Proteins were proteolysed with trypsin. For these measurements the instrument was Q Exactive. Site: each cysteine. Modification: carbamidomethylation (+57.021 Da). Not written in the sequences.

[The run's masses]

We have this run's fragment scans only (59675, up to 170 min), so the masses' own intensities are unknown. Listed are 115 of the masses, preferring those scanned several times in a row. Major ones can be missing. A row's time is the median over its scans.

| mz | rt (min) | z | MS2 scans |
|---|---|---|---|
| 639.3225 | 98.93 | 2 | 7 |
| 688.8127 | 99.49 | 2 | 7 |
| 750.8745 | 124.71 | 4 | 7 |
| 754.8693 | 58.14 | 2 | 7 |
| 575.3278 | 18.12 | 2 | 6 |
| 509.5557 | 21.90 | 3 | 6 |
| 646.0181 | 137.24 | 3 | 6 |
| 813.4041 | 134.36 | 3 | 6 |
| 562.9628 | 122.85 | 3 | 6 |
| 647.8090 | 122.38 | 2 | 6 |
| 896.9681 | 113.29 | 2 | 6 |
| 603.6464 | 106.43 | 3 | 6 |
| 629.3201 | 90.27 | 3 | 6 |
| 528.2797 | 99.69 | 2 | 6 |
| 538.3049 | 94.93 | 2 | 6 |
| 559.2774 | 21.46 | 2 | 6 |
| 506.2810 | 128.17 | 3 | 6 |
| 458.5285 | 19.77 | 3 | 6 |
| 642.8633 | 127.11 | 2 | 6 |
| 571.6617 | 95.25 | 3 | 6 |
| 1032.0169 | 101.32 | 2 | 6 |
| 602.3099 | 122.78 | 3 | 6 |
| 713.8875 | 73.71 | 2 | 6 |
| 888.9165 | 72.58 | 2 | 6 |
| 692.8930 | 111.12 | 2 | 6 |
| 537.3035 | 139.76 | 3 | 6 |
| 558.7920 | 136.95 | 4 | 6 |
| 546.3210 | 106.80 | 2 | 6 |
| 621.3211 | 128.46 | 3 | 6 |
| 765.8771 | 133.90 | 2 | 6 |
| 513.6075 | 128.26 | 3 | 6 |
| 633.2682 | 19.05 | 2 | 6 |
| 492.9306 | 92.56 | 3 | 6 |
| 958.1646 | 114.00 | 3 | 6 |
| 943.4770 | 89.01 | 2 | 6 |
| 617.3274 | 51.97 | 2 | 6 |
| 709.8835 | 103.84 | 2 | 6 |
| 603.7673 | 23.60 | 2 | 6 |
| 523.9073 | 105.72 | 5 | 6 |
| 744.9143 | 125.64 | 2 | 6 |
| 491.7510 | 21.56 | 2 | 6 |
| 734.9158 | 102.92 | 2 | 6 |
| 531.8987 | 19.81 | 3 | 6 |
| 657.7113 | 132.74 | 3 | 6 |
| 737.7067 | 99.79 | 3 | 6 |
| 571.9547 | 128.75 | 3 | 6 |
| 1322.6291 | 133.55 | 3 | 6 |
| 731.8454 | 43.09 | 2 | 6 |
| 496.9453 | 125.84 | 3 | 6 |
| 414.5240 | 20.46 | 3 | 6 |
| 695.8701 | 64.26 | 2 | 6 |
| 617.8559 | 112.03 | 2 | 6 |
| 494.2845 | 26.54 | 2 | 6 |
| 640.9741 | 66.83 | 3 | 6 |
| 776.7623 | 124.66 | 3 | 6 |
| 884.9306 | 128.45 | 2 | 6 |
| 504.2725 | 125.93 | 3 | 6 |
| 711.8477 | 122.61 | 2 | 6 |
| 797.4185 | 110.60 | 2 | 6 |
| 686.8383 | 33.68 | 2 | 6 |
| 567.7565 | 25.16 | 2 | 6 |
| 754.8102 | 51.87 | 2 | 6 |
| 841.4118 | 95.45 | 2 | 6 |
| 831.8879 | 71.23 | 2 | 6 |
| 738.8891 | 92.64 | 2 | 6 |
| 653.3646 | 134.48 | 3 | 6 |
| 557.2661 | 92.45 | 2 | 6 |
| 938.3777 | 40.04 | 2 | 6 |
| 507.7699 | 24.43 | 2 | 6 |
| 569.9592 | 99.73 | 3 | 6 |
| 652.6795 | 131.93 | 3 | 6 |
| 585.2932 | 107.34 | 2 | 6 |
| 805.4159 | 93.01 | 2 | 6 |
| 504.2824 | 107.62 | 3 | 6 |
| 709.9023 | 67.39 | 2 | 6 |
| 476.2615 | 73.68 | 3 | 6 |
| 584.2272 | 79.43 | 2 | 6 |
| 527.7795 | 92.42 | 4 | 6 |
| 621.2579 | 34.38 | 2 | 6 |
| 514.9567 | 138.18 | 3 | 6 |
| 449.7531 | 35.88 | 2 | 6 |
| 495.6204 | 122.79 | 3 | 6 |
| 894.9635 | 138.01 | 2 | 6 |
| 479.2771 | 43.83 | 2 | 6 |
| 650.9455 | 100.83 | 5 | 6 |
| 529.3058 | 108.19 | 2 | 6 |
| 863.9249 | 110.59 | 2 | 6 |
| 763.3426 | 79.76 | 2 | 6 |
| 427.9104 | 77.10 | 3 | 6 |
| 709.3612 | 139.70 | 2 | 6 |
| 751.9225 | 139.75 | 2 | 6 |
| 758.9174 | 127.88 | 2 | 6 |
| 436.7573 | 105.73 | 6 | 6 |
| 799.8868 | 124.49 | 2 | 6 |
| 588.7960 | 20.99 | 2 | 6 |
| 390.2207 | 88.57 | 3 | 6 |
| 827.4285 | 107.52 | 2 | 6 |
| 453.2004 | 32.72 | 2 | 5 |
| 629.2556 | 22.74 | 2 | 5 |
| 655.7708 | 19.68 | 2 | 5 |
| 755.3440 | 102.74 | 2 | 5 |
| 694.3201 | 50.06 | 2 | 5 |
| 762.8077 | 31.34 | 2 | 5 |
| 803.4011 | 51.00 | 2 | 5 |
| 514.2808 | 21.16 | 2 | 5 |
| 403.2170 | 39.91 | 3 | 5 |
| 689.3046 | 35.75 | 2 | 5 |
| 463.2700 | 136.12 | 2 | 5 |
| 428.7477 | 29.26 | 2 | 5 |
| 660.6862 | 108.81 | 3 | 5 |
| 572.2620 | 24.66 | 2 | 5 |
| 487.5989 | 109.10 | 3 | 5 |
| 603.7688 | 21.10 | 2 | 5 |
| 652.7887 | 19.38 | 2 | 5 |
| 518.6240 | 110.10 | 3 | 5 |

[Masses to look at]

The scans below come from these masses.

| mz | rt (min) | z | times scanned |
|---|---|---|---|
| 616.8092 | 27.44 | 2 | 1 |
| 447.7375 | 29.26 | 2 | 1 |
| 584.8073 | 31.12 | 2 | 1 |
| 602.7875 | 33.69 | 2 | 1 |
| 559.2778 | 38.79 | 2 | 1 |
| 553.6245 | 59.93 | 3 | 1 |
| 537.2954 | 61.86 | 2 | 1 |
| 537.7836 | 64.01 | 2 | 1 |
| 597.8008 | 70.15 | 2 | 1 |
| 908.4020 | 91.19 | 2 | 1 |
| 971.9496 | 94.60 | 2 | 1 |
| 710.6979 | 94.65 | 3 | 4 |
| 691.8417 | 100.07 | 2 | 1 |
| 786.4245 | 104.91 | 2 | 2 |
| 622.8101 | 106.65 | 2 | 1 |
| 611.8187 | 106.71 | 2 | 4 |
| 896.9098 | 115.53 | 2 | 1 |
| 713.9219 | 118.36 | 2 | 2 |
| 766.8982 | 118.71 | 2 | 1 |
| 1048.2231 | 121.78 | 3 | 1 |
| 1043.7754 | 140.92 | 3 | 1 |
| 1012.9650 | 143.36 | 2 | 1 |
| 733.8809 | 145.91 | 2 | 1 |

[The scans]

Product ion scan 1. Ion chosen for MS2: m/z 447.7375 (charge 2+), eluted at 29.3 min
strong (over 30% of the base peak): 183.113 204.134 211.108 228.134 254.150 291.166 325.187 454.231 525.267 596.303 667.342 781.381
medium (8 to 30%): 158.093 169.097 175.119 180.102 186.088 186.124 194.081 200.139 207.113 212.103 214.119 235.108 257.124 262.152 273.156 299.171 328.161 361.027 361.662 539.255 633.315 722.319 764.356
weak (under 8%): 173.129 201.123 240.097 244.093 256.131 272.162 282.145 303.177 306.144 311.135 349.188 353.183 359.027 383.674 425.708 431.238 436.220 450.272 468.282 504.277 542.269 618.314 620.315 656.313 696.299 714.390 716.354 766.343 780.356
Peak identities:
  204.13 y2 +GK
  291.17 y3 +S
  454.23 y4 +Y
  525.27 y5 +A
  596.30 y6 +A
  667.34 y7 +A
  781.38 y8 +N
  228.13 b2 +LN
  299.17 b3 +A
  186.12 y2-18
  273.16 y3-18
  436.22 y4-18
  764.36 y8-17
  211.11 b2-17
  282.15 b3-17
  353.18 b4-17
  200.14 a2
  158.09 int(NA-28)
  186.09 int(NA)
  207.11 int(AY-28)
  214.12 int(AAA)
  235.11 int(AY)
  257.12 int(NAA)
  306.14 int(AAY)
  328.16 int(NAAA)
ID: LNAAAYSGK, 0.99

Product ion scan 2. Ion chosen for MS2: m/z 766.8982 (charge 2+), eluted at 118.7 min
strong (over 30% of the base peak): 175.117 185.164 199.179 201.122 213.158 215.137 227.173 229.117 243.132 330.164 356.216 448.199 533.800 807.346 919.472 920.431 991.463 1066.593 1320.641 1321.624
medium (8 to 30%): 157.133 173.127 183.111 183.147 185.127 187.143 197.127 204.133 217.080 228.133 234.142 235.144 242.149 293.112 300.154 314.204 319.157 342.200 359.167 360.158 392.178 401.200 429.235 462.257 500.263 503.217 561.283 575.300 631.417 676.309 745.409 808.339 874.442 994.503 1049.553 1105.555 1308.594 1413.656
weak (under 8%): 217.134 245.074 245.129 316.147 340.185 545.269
Peak identities:
  204.13 y2 +GK
  319.16 y3 +D
  448.20 y4 +E
  561.28 y5 +I
  676.31 y6 +D
  807.35 y7 +M
  920.43 y8 +L
  991.46 y9 +A
  213.16 b2 +VL
  314.20 b3 +T
  429.24 b4 +D
  185.16 a2
  300.15 int(DLA)
  330.16 int(LTD)
  360.16 int(LMD)
  401.20 int(TDLA)
ID: VLTDLALMDIEDGK, 0.99

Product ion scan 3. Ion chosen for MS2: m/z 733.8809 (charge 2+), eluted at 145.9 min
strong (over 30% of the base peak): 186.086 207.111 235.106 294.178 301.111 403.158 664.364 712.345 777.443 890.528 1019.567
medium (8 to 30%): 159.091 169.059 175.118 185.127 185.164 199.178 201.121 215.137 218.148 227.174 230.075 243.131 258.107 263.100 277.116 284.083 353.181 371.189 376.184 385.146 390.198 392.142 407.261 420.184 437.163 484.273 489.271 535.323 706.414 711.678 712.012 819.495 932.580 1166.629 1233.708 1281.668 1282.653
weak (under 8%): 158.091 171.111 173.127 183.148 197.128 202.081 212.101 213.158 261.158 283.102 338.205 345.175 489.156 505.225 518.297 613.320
Peak identities:
  294.18 y2 +FK
  407.26 y3 +L
  535.32 y4 +Q
  664.36 y5 +E
  777.44 y6 +L
  890.53 y7 +L
  1019.57 y8 +E
  1166.63 y9 +F
  1281.67 y10 +D
  186.09 b2 +AN
  301.11 b3 +D
  518.30 y4-17
  169.06 b2-17
  283.10 b3-18
  284.08 b3-17
  158.09 a2
  199.18 int(LL-28)
  202.08 int(ND-28)
  215.14 int(EL-28)
  227.17 int(LL)
  230.08 int(ND)
  235.11 int(DF-28)
  243.13 int(EL)
  258.11 int(EQ)
  261.16 int(LF)
  263.10 int(DF)
  277.12 int(FE)
  353.18 int(LEQ-18)
  371.19 int(LEQ)
  390.20 int(FEL)
  392.14 int(DFE)
  484.27 int(LLEQ)
  505.23 int(DFEL)
ID: ANDFELLEQLFK, 0.99

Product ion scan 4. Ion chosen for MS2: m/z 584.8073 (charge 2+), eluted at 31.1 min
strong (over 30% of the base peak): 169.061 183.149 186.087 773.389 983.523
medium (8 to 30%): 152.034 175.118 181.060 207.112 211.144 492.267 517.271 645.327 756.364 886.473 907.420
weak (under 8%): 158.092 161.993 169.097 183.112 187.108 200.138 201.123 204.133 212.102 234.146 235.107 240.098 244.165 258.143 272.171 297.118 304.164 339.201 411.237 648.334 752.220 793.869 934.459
Peak identities:
  175.12 y1 +R
  304.16 y2 +E
  517.27 y4 +NV
  645.33 y5 +Q
  773.39 y6 +Q
  886.47 y7 +L
  983.52 y8 +P
  492.27 y8^2
  186.09 b2 +GQ
  756.36 y6-17
  169.06 b2-17
  158.09 a2
  183.15 int(PL-28)
  211.14 int(PL)
  339.20 int(QPL)
ID: GQPLQQNVER, 0.99

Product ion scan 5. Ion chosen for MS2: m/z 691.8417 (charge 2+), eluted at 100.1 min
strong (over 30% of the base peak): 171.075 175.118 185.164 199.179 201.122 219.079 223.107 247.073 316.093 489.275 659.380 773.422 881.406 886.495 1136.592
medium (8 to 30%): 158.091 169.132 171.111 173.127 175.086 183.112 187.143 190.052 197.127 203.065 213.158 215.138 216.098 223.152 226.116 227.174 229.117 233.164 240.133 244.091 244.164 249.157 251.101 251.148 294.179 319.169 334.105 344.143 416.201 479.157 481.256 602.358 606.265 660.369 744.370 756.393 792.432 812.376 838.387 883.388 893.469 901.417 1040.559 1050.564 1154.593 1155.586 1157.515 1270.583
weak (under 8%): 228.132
Peak identities:
  175.12 y1 +R
  319.17 y3 +SG
  489.28 y5 +GI
  602.36 y6 +I
  659.38 y7 +G
  773.42 y8 +N
  1136.59 y11 +SYL
  247.07 b2 +DM
  334.11 b3 +S
  158.09 y1-17
  756.39 y8-17
  316.09 b3-18
  479.16 b4-18
  219.08 a2
  171.11 int(GI)
  173.13 int(IS-28)
  183.11 int(IS-18)
  201.12 int(IS)
  223.11 int(SY-28)
  228.13 int(LN)
  251.10 int(SY)
ID: DMSYLNGIGISGR, 0.99

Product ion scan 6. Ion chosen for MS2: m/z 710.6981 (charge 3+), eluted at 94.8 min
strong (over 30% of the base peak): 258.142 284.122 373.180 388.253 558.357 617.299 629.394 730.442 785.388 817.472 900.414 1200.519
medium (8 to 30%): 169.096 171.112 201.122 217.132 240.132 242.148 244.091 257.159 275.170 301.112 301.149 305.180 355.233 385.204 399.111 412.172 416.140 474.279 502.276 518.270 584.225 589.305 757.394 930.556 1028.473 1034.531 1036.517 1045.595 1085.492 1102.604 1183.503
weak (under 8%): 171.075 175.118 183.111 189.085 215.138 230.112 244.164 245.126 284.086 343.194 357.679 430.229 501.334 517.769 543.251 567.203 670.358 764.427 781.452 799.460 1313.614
Peak identities:
  275.17 y2 +QK
  388.25 y3 +L
  501.33 y4 +L
  558.36 y5 +G
  629.39 y6 +A
  730.44 y7 +T
  817.47 y8 +S
  930.56 y9 +L
  1102.60 y11 +GD
  757.39 y15^2
  373.18 b3 +DTR
  617.30 b5 +PF
  357.68 b6^2 +P
  785.39 b7 +A
  900.41 b8 +D
  1028.47 b9 +Q
  1085.49 b10 +G
  543.25 b10^2
  1200.52 b11 +D
  1313.61 b12 +L
  257.16 y2-18
  258.14 y2-17
  799.46 y8-18
  1183.50 b11-17
  189.09 a2
  589.31 a5
  169.10 int(PA)
  171.11 int(GL)
  183.11 int(LS-18)
  201.12 int(LS)
  217.13 int(PF-28)
  230.11 int(TAG)
  242.15 int(LQ)
  244.09 int(DQ)
  245.13 int(PF)
  284.12 int(PAD)
  301.11 int(DQG)
  343.19 int(TAGL)
  355.23 int(LLQ)
  416.14 int(DQGD)
  502.28 int(TRPF)
  584.23 int(PADQGD)
ID: DTRPFPADQGDLSTAGLLQK, 0.99

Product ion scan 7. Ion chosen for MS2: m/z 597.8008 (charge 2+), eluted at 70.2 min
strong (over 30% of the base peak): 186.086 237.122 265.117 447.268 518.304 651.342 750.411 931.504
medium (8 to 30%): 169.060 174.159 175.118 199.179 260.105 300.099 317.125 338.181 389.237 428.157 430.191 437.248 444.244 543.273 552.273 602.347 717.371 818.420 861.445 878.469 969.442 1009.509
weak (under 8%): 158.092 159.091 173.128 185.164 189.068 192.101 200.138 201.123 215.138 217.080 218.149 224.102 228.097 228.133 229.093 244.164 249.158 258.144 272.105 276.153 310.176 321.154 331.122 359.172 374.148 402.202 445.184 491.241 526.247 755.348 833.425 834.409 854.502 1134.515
Peak identities:
  175.12 y1 +R
  338.18 y2 +Y
  437.25 y3 +V
  552.27 y4 +D
  651.34 y5 +V
  750.41 y6 +V
  878.47 y7 +Q
  1009.51 y8 +M
  186.09 b2 +AN
  317.13 b3 +M
  445.18 b4 +Q
  321.15 y2-17
  861.45 y7-17
  169.06 b2-17
  300.10 b3-17
  428.16 b4-17
  526.25 b5-18
  158.09 a2
  359.17 int(MQV)
  374.15 int(NMQ)
ID: ANMQVVDVYR, 0.99

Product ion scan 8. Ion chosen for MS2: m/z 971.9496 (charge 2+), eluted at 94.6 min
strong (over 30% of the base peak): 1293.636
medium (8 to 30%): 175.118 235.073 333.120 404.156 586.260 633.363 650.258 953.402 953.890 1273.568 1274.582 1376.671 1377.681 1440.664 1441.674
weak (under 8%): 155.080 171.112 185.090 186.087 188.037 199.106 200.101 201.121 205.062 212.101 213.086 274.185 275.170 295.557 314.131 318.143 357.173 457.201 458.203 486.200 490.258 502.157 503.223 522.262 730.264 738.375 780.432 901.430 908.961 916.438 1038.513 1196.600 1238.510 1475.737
Peak identities:
  175.12 y1 +R
  274.19 y2 +V
  633.36 y5 +PYV
  780.43 y6 +F
  1038.51 y8 +EE
  1196.60 y10 +SA
  1293.64 y11 +P
  1440.66 y12 +M(+15.99)
  205.06 b2 +GM(+15.99)
  333.12 b3 +Q
  404.16 b4 +A
  503.22 b5 +V
  650.26 b6 +M(+15.99)
  1376.67 y12-64
  1475.74 y13-64
  486.20 b5-17
  586.26 b6-64
  171.11 int(AV)
  185.09 int(PS)
  200.10 int(QA)
  318.14 int(AVM(+15.99))
  1377.68 y12-64 iso1
  1441.67 y12 iso1
ID: GM(+15.99)QAVM(+15.99)PSAEEFPYVVR, 0.90

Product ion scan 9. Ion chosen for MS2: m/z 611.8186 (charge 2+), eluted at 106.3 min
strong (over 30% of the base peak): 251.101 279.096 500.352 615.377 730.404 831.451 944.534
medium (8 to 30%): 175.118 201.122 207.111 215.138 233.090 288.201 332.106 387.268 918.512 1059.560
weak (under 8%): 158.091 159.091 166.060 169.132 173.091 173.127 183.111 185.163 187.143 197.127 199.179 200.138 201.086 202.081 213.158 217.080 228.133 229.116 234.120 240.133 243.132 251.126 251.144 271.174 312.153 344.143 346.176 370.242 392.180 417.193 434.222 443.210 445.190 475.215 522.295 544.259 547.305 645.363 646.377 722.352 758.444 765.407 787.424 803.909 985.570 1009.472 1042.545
Peak identities:
  175.12 y1 +R
  288.20 y2 +L
  387.27 y3 +V
  500.35 y4 +L
  615.38 y5 +D
  730.40 y6 +D
  831.45 y7 +T
  944.53 y8 +I
  1059.56 y9 +D
  279.10 b2 +YD
  392.18 b3 +I
  158.09 y1-17
  271.17 y2-17
  370.24 y3-17
  475.22 b4-18
  251.10 a2
  185.16 int(LV-28)
  187.14 int(IT-28)
  197.13 int(IT-18)
  201.12 int(DI-28)
  213.16 int(LV)
  215.14 int(IT)
  217.08 int(TD)
  229.12 int(DI)
  332.11 int(TDD)
  344.14 int(DDL)
  443.21 int(DDLV)
  445.19 int(DITD)
ID: YDITDDLVLR, 0.99

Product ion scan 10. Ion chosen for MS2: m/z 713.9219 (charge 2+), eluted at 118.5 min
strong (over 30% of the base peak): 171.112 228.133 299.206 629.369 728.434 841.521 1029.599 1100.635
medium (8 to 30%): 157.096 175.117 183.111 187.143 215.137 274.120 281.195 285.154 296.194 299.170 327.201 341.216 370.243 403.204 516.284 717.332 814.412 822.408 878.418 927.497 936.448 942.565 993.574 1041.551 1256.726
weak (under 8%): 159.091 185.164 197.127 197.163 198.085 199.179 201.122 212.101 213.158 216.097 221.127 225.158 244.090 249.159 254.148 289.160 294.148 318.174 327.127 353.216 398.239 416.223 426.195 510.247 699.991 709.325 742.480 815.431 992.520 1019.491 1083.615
Peak identities:
  175.12 y1 +R
  289.16 y2 +N
  403.20 y3 +N
  516.28 y4 +L
  629.37 y5 +L
  728.43 y6 +V
  841.52 y7 +L
  942.57 y8 +T
  1029.60 y9 +S
  1100.64 y10 +A
  1256.73 y12 +GV
  171.11 b2 +GL
  228.13 b3 +G
  327.20 b4 +V
  398.24 b5 +A
  1083.62 y10-17
  299.21 a4
  370.24 a5
  157.10 int(GV)
  185.16 int(LV-28)
  187.14 int(TL-28)
  197.13 int(TL-18)
  213.16 int(LV)
  215.14 int(TL)
  341.22 int(LLN)
ID: GLGVASTLVLLNNR, 0.99

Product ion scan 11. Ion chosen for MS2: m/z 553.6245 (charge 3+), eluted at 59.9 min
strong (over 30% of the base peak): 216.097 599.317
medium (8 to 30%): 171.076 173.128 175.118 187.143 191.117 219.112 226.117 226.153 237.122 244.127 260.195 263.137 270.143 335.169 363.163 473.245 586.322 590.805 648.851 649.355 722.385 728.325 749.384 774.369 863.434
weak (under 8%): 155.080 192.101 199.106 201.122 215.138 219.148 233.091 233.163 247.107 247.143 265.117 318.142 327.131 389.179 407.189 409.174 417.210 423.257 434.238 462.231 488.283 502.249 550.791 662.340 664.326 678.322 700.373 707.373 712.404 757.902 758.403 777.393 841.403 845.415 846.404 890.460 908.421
Peak identities:
  175.12 y1 +R
  774.37 y7
  550.79 y10^2 +GIR
  599.32 y11^2 +P
  648.85 y12^2 +V
  722.39 y13^2 +F
  757.90 y14^2 +A
  216.10 b3 +SGA
  363.16 b4 +F
  462.23 b5 +V
  473.25 y4-18
  590.81 y11-17^2
  749.38 y14-17^2
  434.24 b9-18^2
  335.17 a4
  155.08 int(PG)
  191.12 int(AF-28)
  219.11 int(AF)
  219.15 int(FV-28)
  247.14 int(FV)
  649.36 y12^2 iso1
  758.40 y14^2 iso1
ID: SGAFVPGIRPGEQTSR, 0.99

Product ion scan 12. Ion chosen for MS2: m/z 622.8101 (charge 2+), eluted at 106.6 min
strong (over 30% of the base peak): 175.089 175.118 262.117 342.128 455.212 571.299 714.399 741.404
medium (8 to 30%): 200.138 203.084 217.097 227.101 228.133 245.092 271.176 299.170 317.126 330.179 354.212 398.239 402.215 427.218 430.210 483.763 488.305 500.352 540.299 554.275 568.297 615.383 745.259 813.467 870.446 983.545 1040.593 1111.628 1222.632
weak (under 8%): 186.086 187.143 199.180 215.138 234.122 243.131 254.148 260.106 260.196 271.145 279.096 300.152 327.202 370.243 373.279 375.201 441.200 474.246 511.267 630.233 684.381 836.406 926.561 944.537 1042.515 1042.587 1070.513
Peak identities: none
ID: unidentified

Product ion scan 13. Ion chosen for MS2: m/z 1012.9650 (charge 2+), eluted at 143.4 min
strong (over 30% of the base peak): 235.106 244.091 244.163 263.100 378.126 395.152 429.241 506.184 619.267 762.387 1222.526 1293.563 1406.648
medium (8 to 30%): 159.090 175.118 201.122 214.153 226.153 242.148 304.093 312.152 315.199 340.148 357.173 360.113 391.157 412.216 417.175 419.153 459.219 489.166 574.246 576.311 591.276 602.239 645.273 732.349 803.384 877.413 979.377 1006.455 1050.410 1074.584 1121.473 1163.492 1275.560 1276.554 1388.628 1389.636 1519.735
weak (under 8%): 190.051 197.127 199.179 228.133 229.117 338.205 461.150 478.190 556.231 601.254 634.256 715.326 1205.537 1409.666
Peak identities:
  244.16 y2 +PK
  315.20 y3 +A
  429.24 y4 +N
  576.31 y5 +F
  762.39 y6 +W
  877.41 y7 +D
  1006.46 y8 +E
  1121.47 y9 +D
  1222.53 y10 +T
  1293.56 y11 +A
  1406.65 y12 +L
  1519.74 y13 +I
  263.10 b2 +DF
  378.13 b3 +D
  506.18 b4 +Q
  619.27 b5 +I
  732.35 b6 +L
  803.38 b7 +A
  226.15 y2-18
  412.22 y4-17
  1275.56 y11-18
  1388.63 y12-18
  360.11 b3-18
  601.25 b5-18
  602.24 b5-17
  715.33 b6-17
  235.11 a2
  478.19 a4
  591.28 a5
  214.15 int(QI-28)
  242.15 int(QI)
  244.09 int(DQ)
  357.17 int(DQI)
  391.16 int(FDQ)
  461.15 int(TDED)
  159.09 imm W
  1276.55 y11-18 iso1
  1389.64 y12-18 iso1
ID: DFDQILATDEDWFNAPK, 0.99

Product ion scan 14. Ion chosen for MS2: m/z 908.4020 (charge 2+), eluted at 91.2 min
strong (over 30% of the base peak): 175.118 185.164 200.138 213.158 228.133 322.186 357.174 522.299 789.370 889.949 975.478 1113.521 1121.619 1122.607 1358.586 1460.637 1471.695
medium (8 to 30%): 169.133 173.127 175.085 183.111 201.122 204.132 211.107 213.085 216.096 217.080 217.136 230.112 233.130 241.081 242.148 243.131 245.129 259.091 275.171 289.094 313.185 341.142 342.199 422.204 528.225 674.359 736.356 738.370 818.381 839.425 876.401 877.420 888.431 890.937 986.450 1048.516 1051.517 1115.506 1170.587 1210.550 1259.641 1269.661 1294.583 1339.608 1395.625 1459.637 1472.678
Peak identities:
  175.12 y1 +R
  322.19 y2 +F
  522.30 y4 +SI
  738.37 y6 +TD
  839.43 y7 +T
  986.45 y8 +M(+15.99)
  1115.51 y9 +E
  1358.59 y11 +NE
  1459.64 y12 +T
  228.13 b2 +NL
  357.17 b3 +E
  1294.58 y11-64
  1395.63 y12-64
  211.11 b2-17
  200.14 a2
  876.40 p-64^2
ID: NLETNEEM(+15.99)TTDSIFR, 0.90

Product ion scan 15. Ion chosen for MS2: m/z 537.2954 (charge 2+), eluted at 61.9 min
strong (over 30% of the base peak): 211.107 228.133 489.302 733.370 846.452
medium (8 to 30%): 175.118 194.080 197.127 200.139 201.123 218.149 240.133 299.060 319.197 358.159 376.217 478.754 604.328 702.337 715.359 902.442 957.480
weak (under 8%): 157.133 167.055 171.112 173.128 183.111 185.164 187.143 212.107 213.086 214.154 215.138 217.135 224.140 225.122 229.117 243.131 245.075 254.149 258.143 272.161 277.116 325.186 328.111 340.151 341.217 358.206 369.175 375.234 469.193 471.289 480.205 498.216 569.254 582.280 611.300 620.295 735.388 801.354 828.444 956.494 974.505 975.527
Peak identities:
  218.15 y2 +AK
  319.20 y3 +T
  376.22 y4 +G
  489.30 y5 +L
  604.33 y6 +D
  733.37 y7 +E
  846.45 y8 +L
  974.51 y9 +Q
  228.13 b2 +VQ
  341.22 b3 +L
  201.12 y2-17
  358.21 y4-18
  471.29 y5-18
  715.36 y7-18
  828.44 y8-18
  956.49 y9-18
  957.48 y9-17
  478.75 y9-18^2
  211.11 b2-17
  200.14 a2
  171.11 int(LG)
  215.14 int(LE-28)
  225.12 int(LE-18)
  229.12 int(DL)
  243.13 int(LE)
  245.08 int(ED)
  254.15 int(LGT-18)
  272.16 int(LGT)
  340.15 int(LED-18)
  358.16 int(LED)
ID: VQLEDLGTAK, 0.99

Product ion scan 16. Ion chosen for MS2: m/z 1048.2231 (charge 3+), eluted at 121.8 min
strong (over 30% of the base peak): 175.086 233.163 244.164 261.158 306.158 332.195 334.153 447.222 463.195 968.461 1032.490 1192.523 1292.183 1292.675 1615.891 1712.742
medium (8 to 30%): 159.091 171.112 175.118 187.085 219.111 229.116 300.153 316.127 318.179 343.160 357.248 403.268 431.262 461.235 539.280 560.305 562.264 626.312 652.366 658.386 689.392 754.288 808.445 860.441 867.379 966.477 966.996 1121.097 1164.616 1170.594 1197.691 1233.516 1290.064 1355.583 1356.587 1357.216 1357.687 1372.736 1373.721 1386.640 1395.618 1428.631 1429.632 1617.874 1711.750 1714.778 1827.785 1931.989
Peak identities:
  244.16 y2 +PK
  357.25 y3 +I
  689.39 y7
  1197.69 y12
  1615.89 y16
  808.45 y16^2
  1931.99 y20
  1121.10 y23^2 +PVI
  1164.62 y24^2 +S
  1292.18 y27^2 +PSA
  261.16 b2 +IF
  332.20 b3 +A
  431.26 b4 +V
  560.31 b5 +E
  233.16 a2
  403.27 a4
  300.15 int(AVE)
  318.18 int(FAV)
  343.16 int(PSAS)
  447.22 int(FAVE)
  539.28 int(PSASPV)
  1292.68 y27^2 iso1
ID: IFAVEPSASPVISGGDPSPHPIQGIGAGFIPK, 0.90

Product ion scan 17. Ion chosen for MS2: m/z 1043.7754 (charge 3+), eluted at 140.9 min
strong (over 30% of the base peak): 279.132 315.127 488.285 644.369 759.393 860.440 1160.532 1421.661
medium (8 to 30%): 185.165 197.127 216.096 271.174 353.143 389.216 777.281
Peak identities:
  488.29 y4
  644.37 y6 +GV
  759.39 y7 +D
  860.44 y8 +T
  1160.53 y11 +NDA
  315.13 b3 +QDA
  777.28 b7
  216.10 a2
ID: QDAMEMAADAQEESTDMLNDATDGVNNLK selected as M+2, 0.85; QDAMEMAADAQ(+0.98)EESTDMLNDATDGVNNLK selected as M+1, 0.05
Deamidation and a 13C precursor both add about 1 Da.

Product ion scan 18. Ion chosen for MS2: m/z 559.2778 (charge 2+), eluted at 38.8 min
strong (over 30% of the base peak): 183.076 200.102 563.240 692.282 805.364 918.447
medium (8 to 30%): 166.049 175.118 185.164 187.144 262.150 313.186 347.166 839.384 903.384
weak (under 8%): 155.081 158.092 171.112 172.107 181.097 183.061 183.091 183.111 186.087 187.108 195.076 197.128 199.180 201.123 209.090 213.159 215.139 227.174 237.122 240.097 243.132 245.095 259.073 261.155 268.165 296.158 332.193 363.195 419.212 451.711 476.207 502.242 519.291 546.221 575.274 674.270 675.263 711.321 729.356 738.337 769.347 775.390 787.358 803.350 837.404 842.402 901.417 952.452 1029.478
Peak identities:
  175.12 y1 +R
  347.17 y3 +GD
  476.21 y4 +E
  563.24 y5 +S
  692.28 y6 +E
  805.36 y7 +L
  918.45 y8 +I
  200.10 b2 +AQ
  313.19 b3 +I
  158.09 y1-17
  674.27 y6-18
  787.36 y7-18
  901.42 y8-17
  1029.48 y9-17
  183.08 b2-17
  296.16 b3-17
  172.11 a2
  199.18 int(IL-28)
  215.14 int(LE-28)
  227.17 int(IL)
  243.13 int(LE)
ID: AQILESEGDR, 0.99

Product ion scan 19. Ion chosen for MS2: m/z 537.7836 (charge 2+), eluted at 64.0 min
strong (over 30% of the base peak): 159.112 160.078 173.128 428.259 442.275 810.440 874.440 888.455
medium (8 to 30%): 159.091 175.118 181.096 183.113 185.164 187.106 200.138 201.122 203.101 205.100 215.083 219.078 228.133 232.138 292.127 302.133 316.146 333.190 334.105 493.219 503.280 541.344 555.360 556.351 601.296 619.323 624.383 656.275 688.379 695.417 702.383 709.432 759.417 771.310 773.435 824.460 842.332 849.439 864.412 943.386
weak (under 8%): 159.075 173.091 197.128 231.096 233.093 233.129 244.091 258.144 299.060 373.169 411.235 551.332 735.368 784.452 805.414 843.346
Peak identities: none
ID: not identified

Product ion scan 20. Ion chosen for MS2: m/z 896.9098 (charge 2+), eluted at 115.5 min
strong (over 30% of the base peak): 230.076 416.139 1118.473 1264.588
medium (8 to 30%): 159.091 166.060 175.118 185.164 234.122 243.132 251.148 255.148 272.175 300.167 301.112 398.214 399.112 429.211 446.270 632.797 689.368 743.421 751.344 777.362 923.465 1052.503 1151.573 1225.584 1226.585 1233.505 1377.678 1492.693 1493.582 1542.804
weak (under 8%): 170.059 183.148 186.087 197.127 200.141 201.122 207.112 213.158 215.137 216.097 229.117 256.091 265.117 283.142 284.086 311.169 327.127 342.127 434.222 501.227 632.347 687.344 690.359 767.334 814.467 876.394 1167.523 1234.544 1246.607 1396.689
Peak identities:
  175.12 y1 +R
  446.27 y4 +SIA
  632.35 y5 +W
  689.37 y6 +G
  923.47 y8 +SF
  1052.50 y9 +E
  1167.52 y10 +D
  1264.59 y11 +P
  632.80 y11^2
  1377.68 y12 +L
  1492.69 y13 +D
  230.08 b2 +DN
  301.11 b3 +A
  416.14 b4 +D
  284.09 b3-17
  399.11 b4-17
  186.09 int(NA)
  201.12 int(SI)
  229.12 int(DL)
  342.13 int(PDE)
  159.09 imm W
ID: DNADLPDESFGWSIAR, 0.99

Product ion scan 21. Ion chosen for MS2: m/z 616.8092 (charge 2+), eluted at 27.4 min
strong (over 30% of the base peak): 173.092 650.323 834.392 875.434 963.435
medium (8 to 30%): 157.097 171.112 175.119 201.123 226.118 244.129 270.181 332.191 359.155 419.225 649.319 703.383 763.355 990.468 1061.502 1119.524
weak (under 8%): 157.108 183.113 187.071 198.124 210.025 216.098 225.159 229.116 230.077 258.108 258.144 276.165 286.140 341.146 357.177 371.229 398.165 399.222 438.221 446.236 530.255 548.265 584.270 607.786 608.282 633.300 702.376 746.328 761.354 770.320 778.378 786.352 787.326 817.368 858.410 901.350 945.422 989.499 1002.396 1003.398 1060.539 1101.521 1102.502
Peak identities:
  332.19 y3 +GQK
  419.23 y4 +S
  548.27 y5 +E
  649.32 y6 +T
  763.36 y7 +N
  834.39 y8 +A
  963.44 y9 +E
  1119.52 y11 +GV
  171.11 b2 +IG
  270.18 b3 +V
  399.22 b4 +E
  258.14 y2-17
  530.26 y5-18
  746.33 y7-17
  817.37 y8-17
  945.42 y9-18
  1101.52 y11-18
  1102.50 y11-17
  371.23 a4
  286.14 int(GVE)
  357.18 int(GVEA)
ID: IGVEANTESGQK, 0.99

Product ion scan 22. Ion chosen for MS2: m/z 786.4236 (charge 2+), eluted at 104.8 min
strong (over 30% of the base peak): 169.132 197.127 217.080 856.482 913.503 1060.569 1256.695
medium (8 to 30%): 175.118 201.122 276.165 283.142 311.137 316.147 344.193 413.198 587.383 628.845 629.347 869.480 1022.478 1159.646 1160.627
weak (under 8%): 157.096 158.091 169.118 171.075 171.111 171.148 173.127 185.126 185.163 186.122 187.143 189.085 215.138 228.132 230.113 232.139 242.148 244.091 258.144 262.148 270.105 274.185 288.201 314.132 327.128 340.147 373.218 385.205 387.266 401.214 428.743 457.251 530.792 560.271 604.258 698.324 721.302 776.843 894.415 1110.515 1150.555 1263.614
Peak identities:
  175.12 y1 +R
  274.19 y2 +V
  387.27 y3 +I
  587.38 y5 +TV
  856.48 y8 +PGD
  428.74 y8^2
  913.50 y9 +G
  457.25 y9^2
  1060.57 y10 +F
  530.79 y10^2
  1159.65 y11 +V
  1256.70 y12 +P
  628.85 y12^2
  217.08 b2 +TD
  316.15 b3 +V
  413.20 b4 +P
  158.09 y1-17
  189.09 a2
  385.21 a4
  169.13 int(VP-28)
  173.13 int(TV-28)
  197.13 int(VP)
  201.12 int(TV)
  270.11 int(PGD)
  327.13 int(GPGD)
  344.19 int(PVF)
  401.21 int(PVFG)
  629.35 y12^2 iso1
ID: TDVPVFGPGDTVIVR, 0.99

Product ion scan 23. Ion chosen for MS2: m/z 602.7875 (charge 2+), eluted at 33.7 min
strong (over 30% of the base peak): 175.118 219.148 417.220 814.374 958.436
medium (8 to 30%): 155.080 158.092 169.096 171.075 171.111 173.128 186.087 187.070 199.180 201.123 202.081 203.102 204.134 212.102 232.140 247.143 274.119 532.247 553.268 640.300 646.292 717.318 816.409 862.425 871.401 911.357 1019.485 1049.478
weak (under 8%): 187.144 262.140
Peak identities:
  175.12 y1 +R
  232.14 y2 +G
  417.22 y4 +AN
  532.25 y5 +D
  646.29 y6 +N
  717.32 y7 +A
  814.37 y8 +P
  871.40 y9 +G
  958.44 y10 +S
  247.14 b2 +VF
  158.09 y1-17
  219.15 a2
  155.08 int(GP)
  169.10 int(PA)
  186.09 int(AN)
  187.07 int(DA)
ID: VFSGPANDANGR, 0.99

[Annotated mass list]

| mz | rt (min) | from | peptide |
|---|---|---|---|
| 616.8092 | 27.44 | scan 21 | IGVEANTESGQK |
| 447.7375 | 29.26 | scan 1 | LNAAAYSGK |
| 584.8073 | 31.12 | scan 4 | GQPLQQNVER |
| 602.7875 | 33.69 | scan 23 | VFSGPANDANGR |
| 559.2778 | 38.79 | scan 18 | AQILESEGDR |
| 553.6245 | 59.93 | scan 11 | SGAFVPGIRPGEQTSR |
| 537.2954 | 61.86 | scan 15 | VQLEDLGTAK |
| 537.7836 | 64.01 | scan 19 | unknown |
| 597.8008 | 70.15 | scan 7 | ANMQVVDVYR |
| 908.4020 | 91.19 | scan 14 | NLETNEEM(+15.99)TTDSIFR |
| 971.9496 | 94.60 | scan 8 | GM(+15.99)QAVM(+15.99)PSAEEFPYVVR |
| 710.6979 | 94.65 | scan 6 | DTRPFPADQGDLSTAGLLQK |
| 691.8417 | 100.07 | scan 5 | DMSYLNGIGISGR |
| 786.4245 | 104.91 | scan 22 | TDVPVFGPGDTVIVR |
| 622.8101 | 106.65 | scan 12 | unknown |
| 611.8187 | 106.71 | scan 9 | YDITDDLVLR |
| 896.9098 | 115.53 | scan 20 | DNADLPDESFGWSIAR |
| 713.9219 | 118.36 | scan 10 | GLGVASTLVLLNNR |
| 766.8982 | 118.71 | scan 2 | VLTDLALMDIEDGK |
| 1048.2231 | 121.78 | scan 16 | IFAVEPSASPVISGGDPSPHPIQGIGAGFIPK |
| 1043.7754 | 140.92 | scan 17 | QDAMEMAADAQEESTDMLNDATDGVNNLK selected as M+2 |
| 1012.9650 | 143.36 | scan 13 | DFDQILATDEDWFNAPK |
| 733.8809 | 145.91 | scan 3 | ANDFELLEQLFK |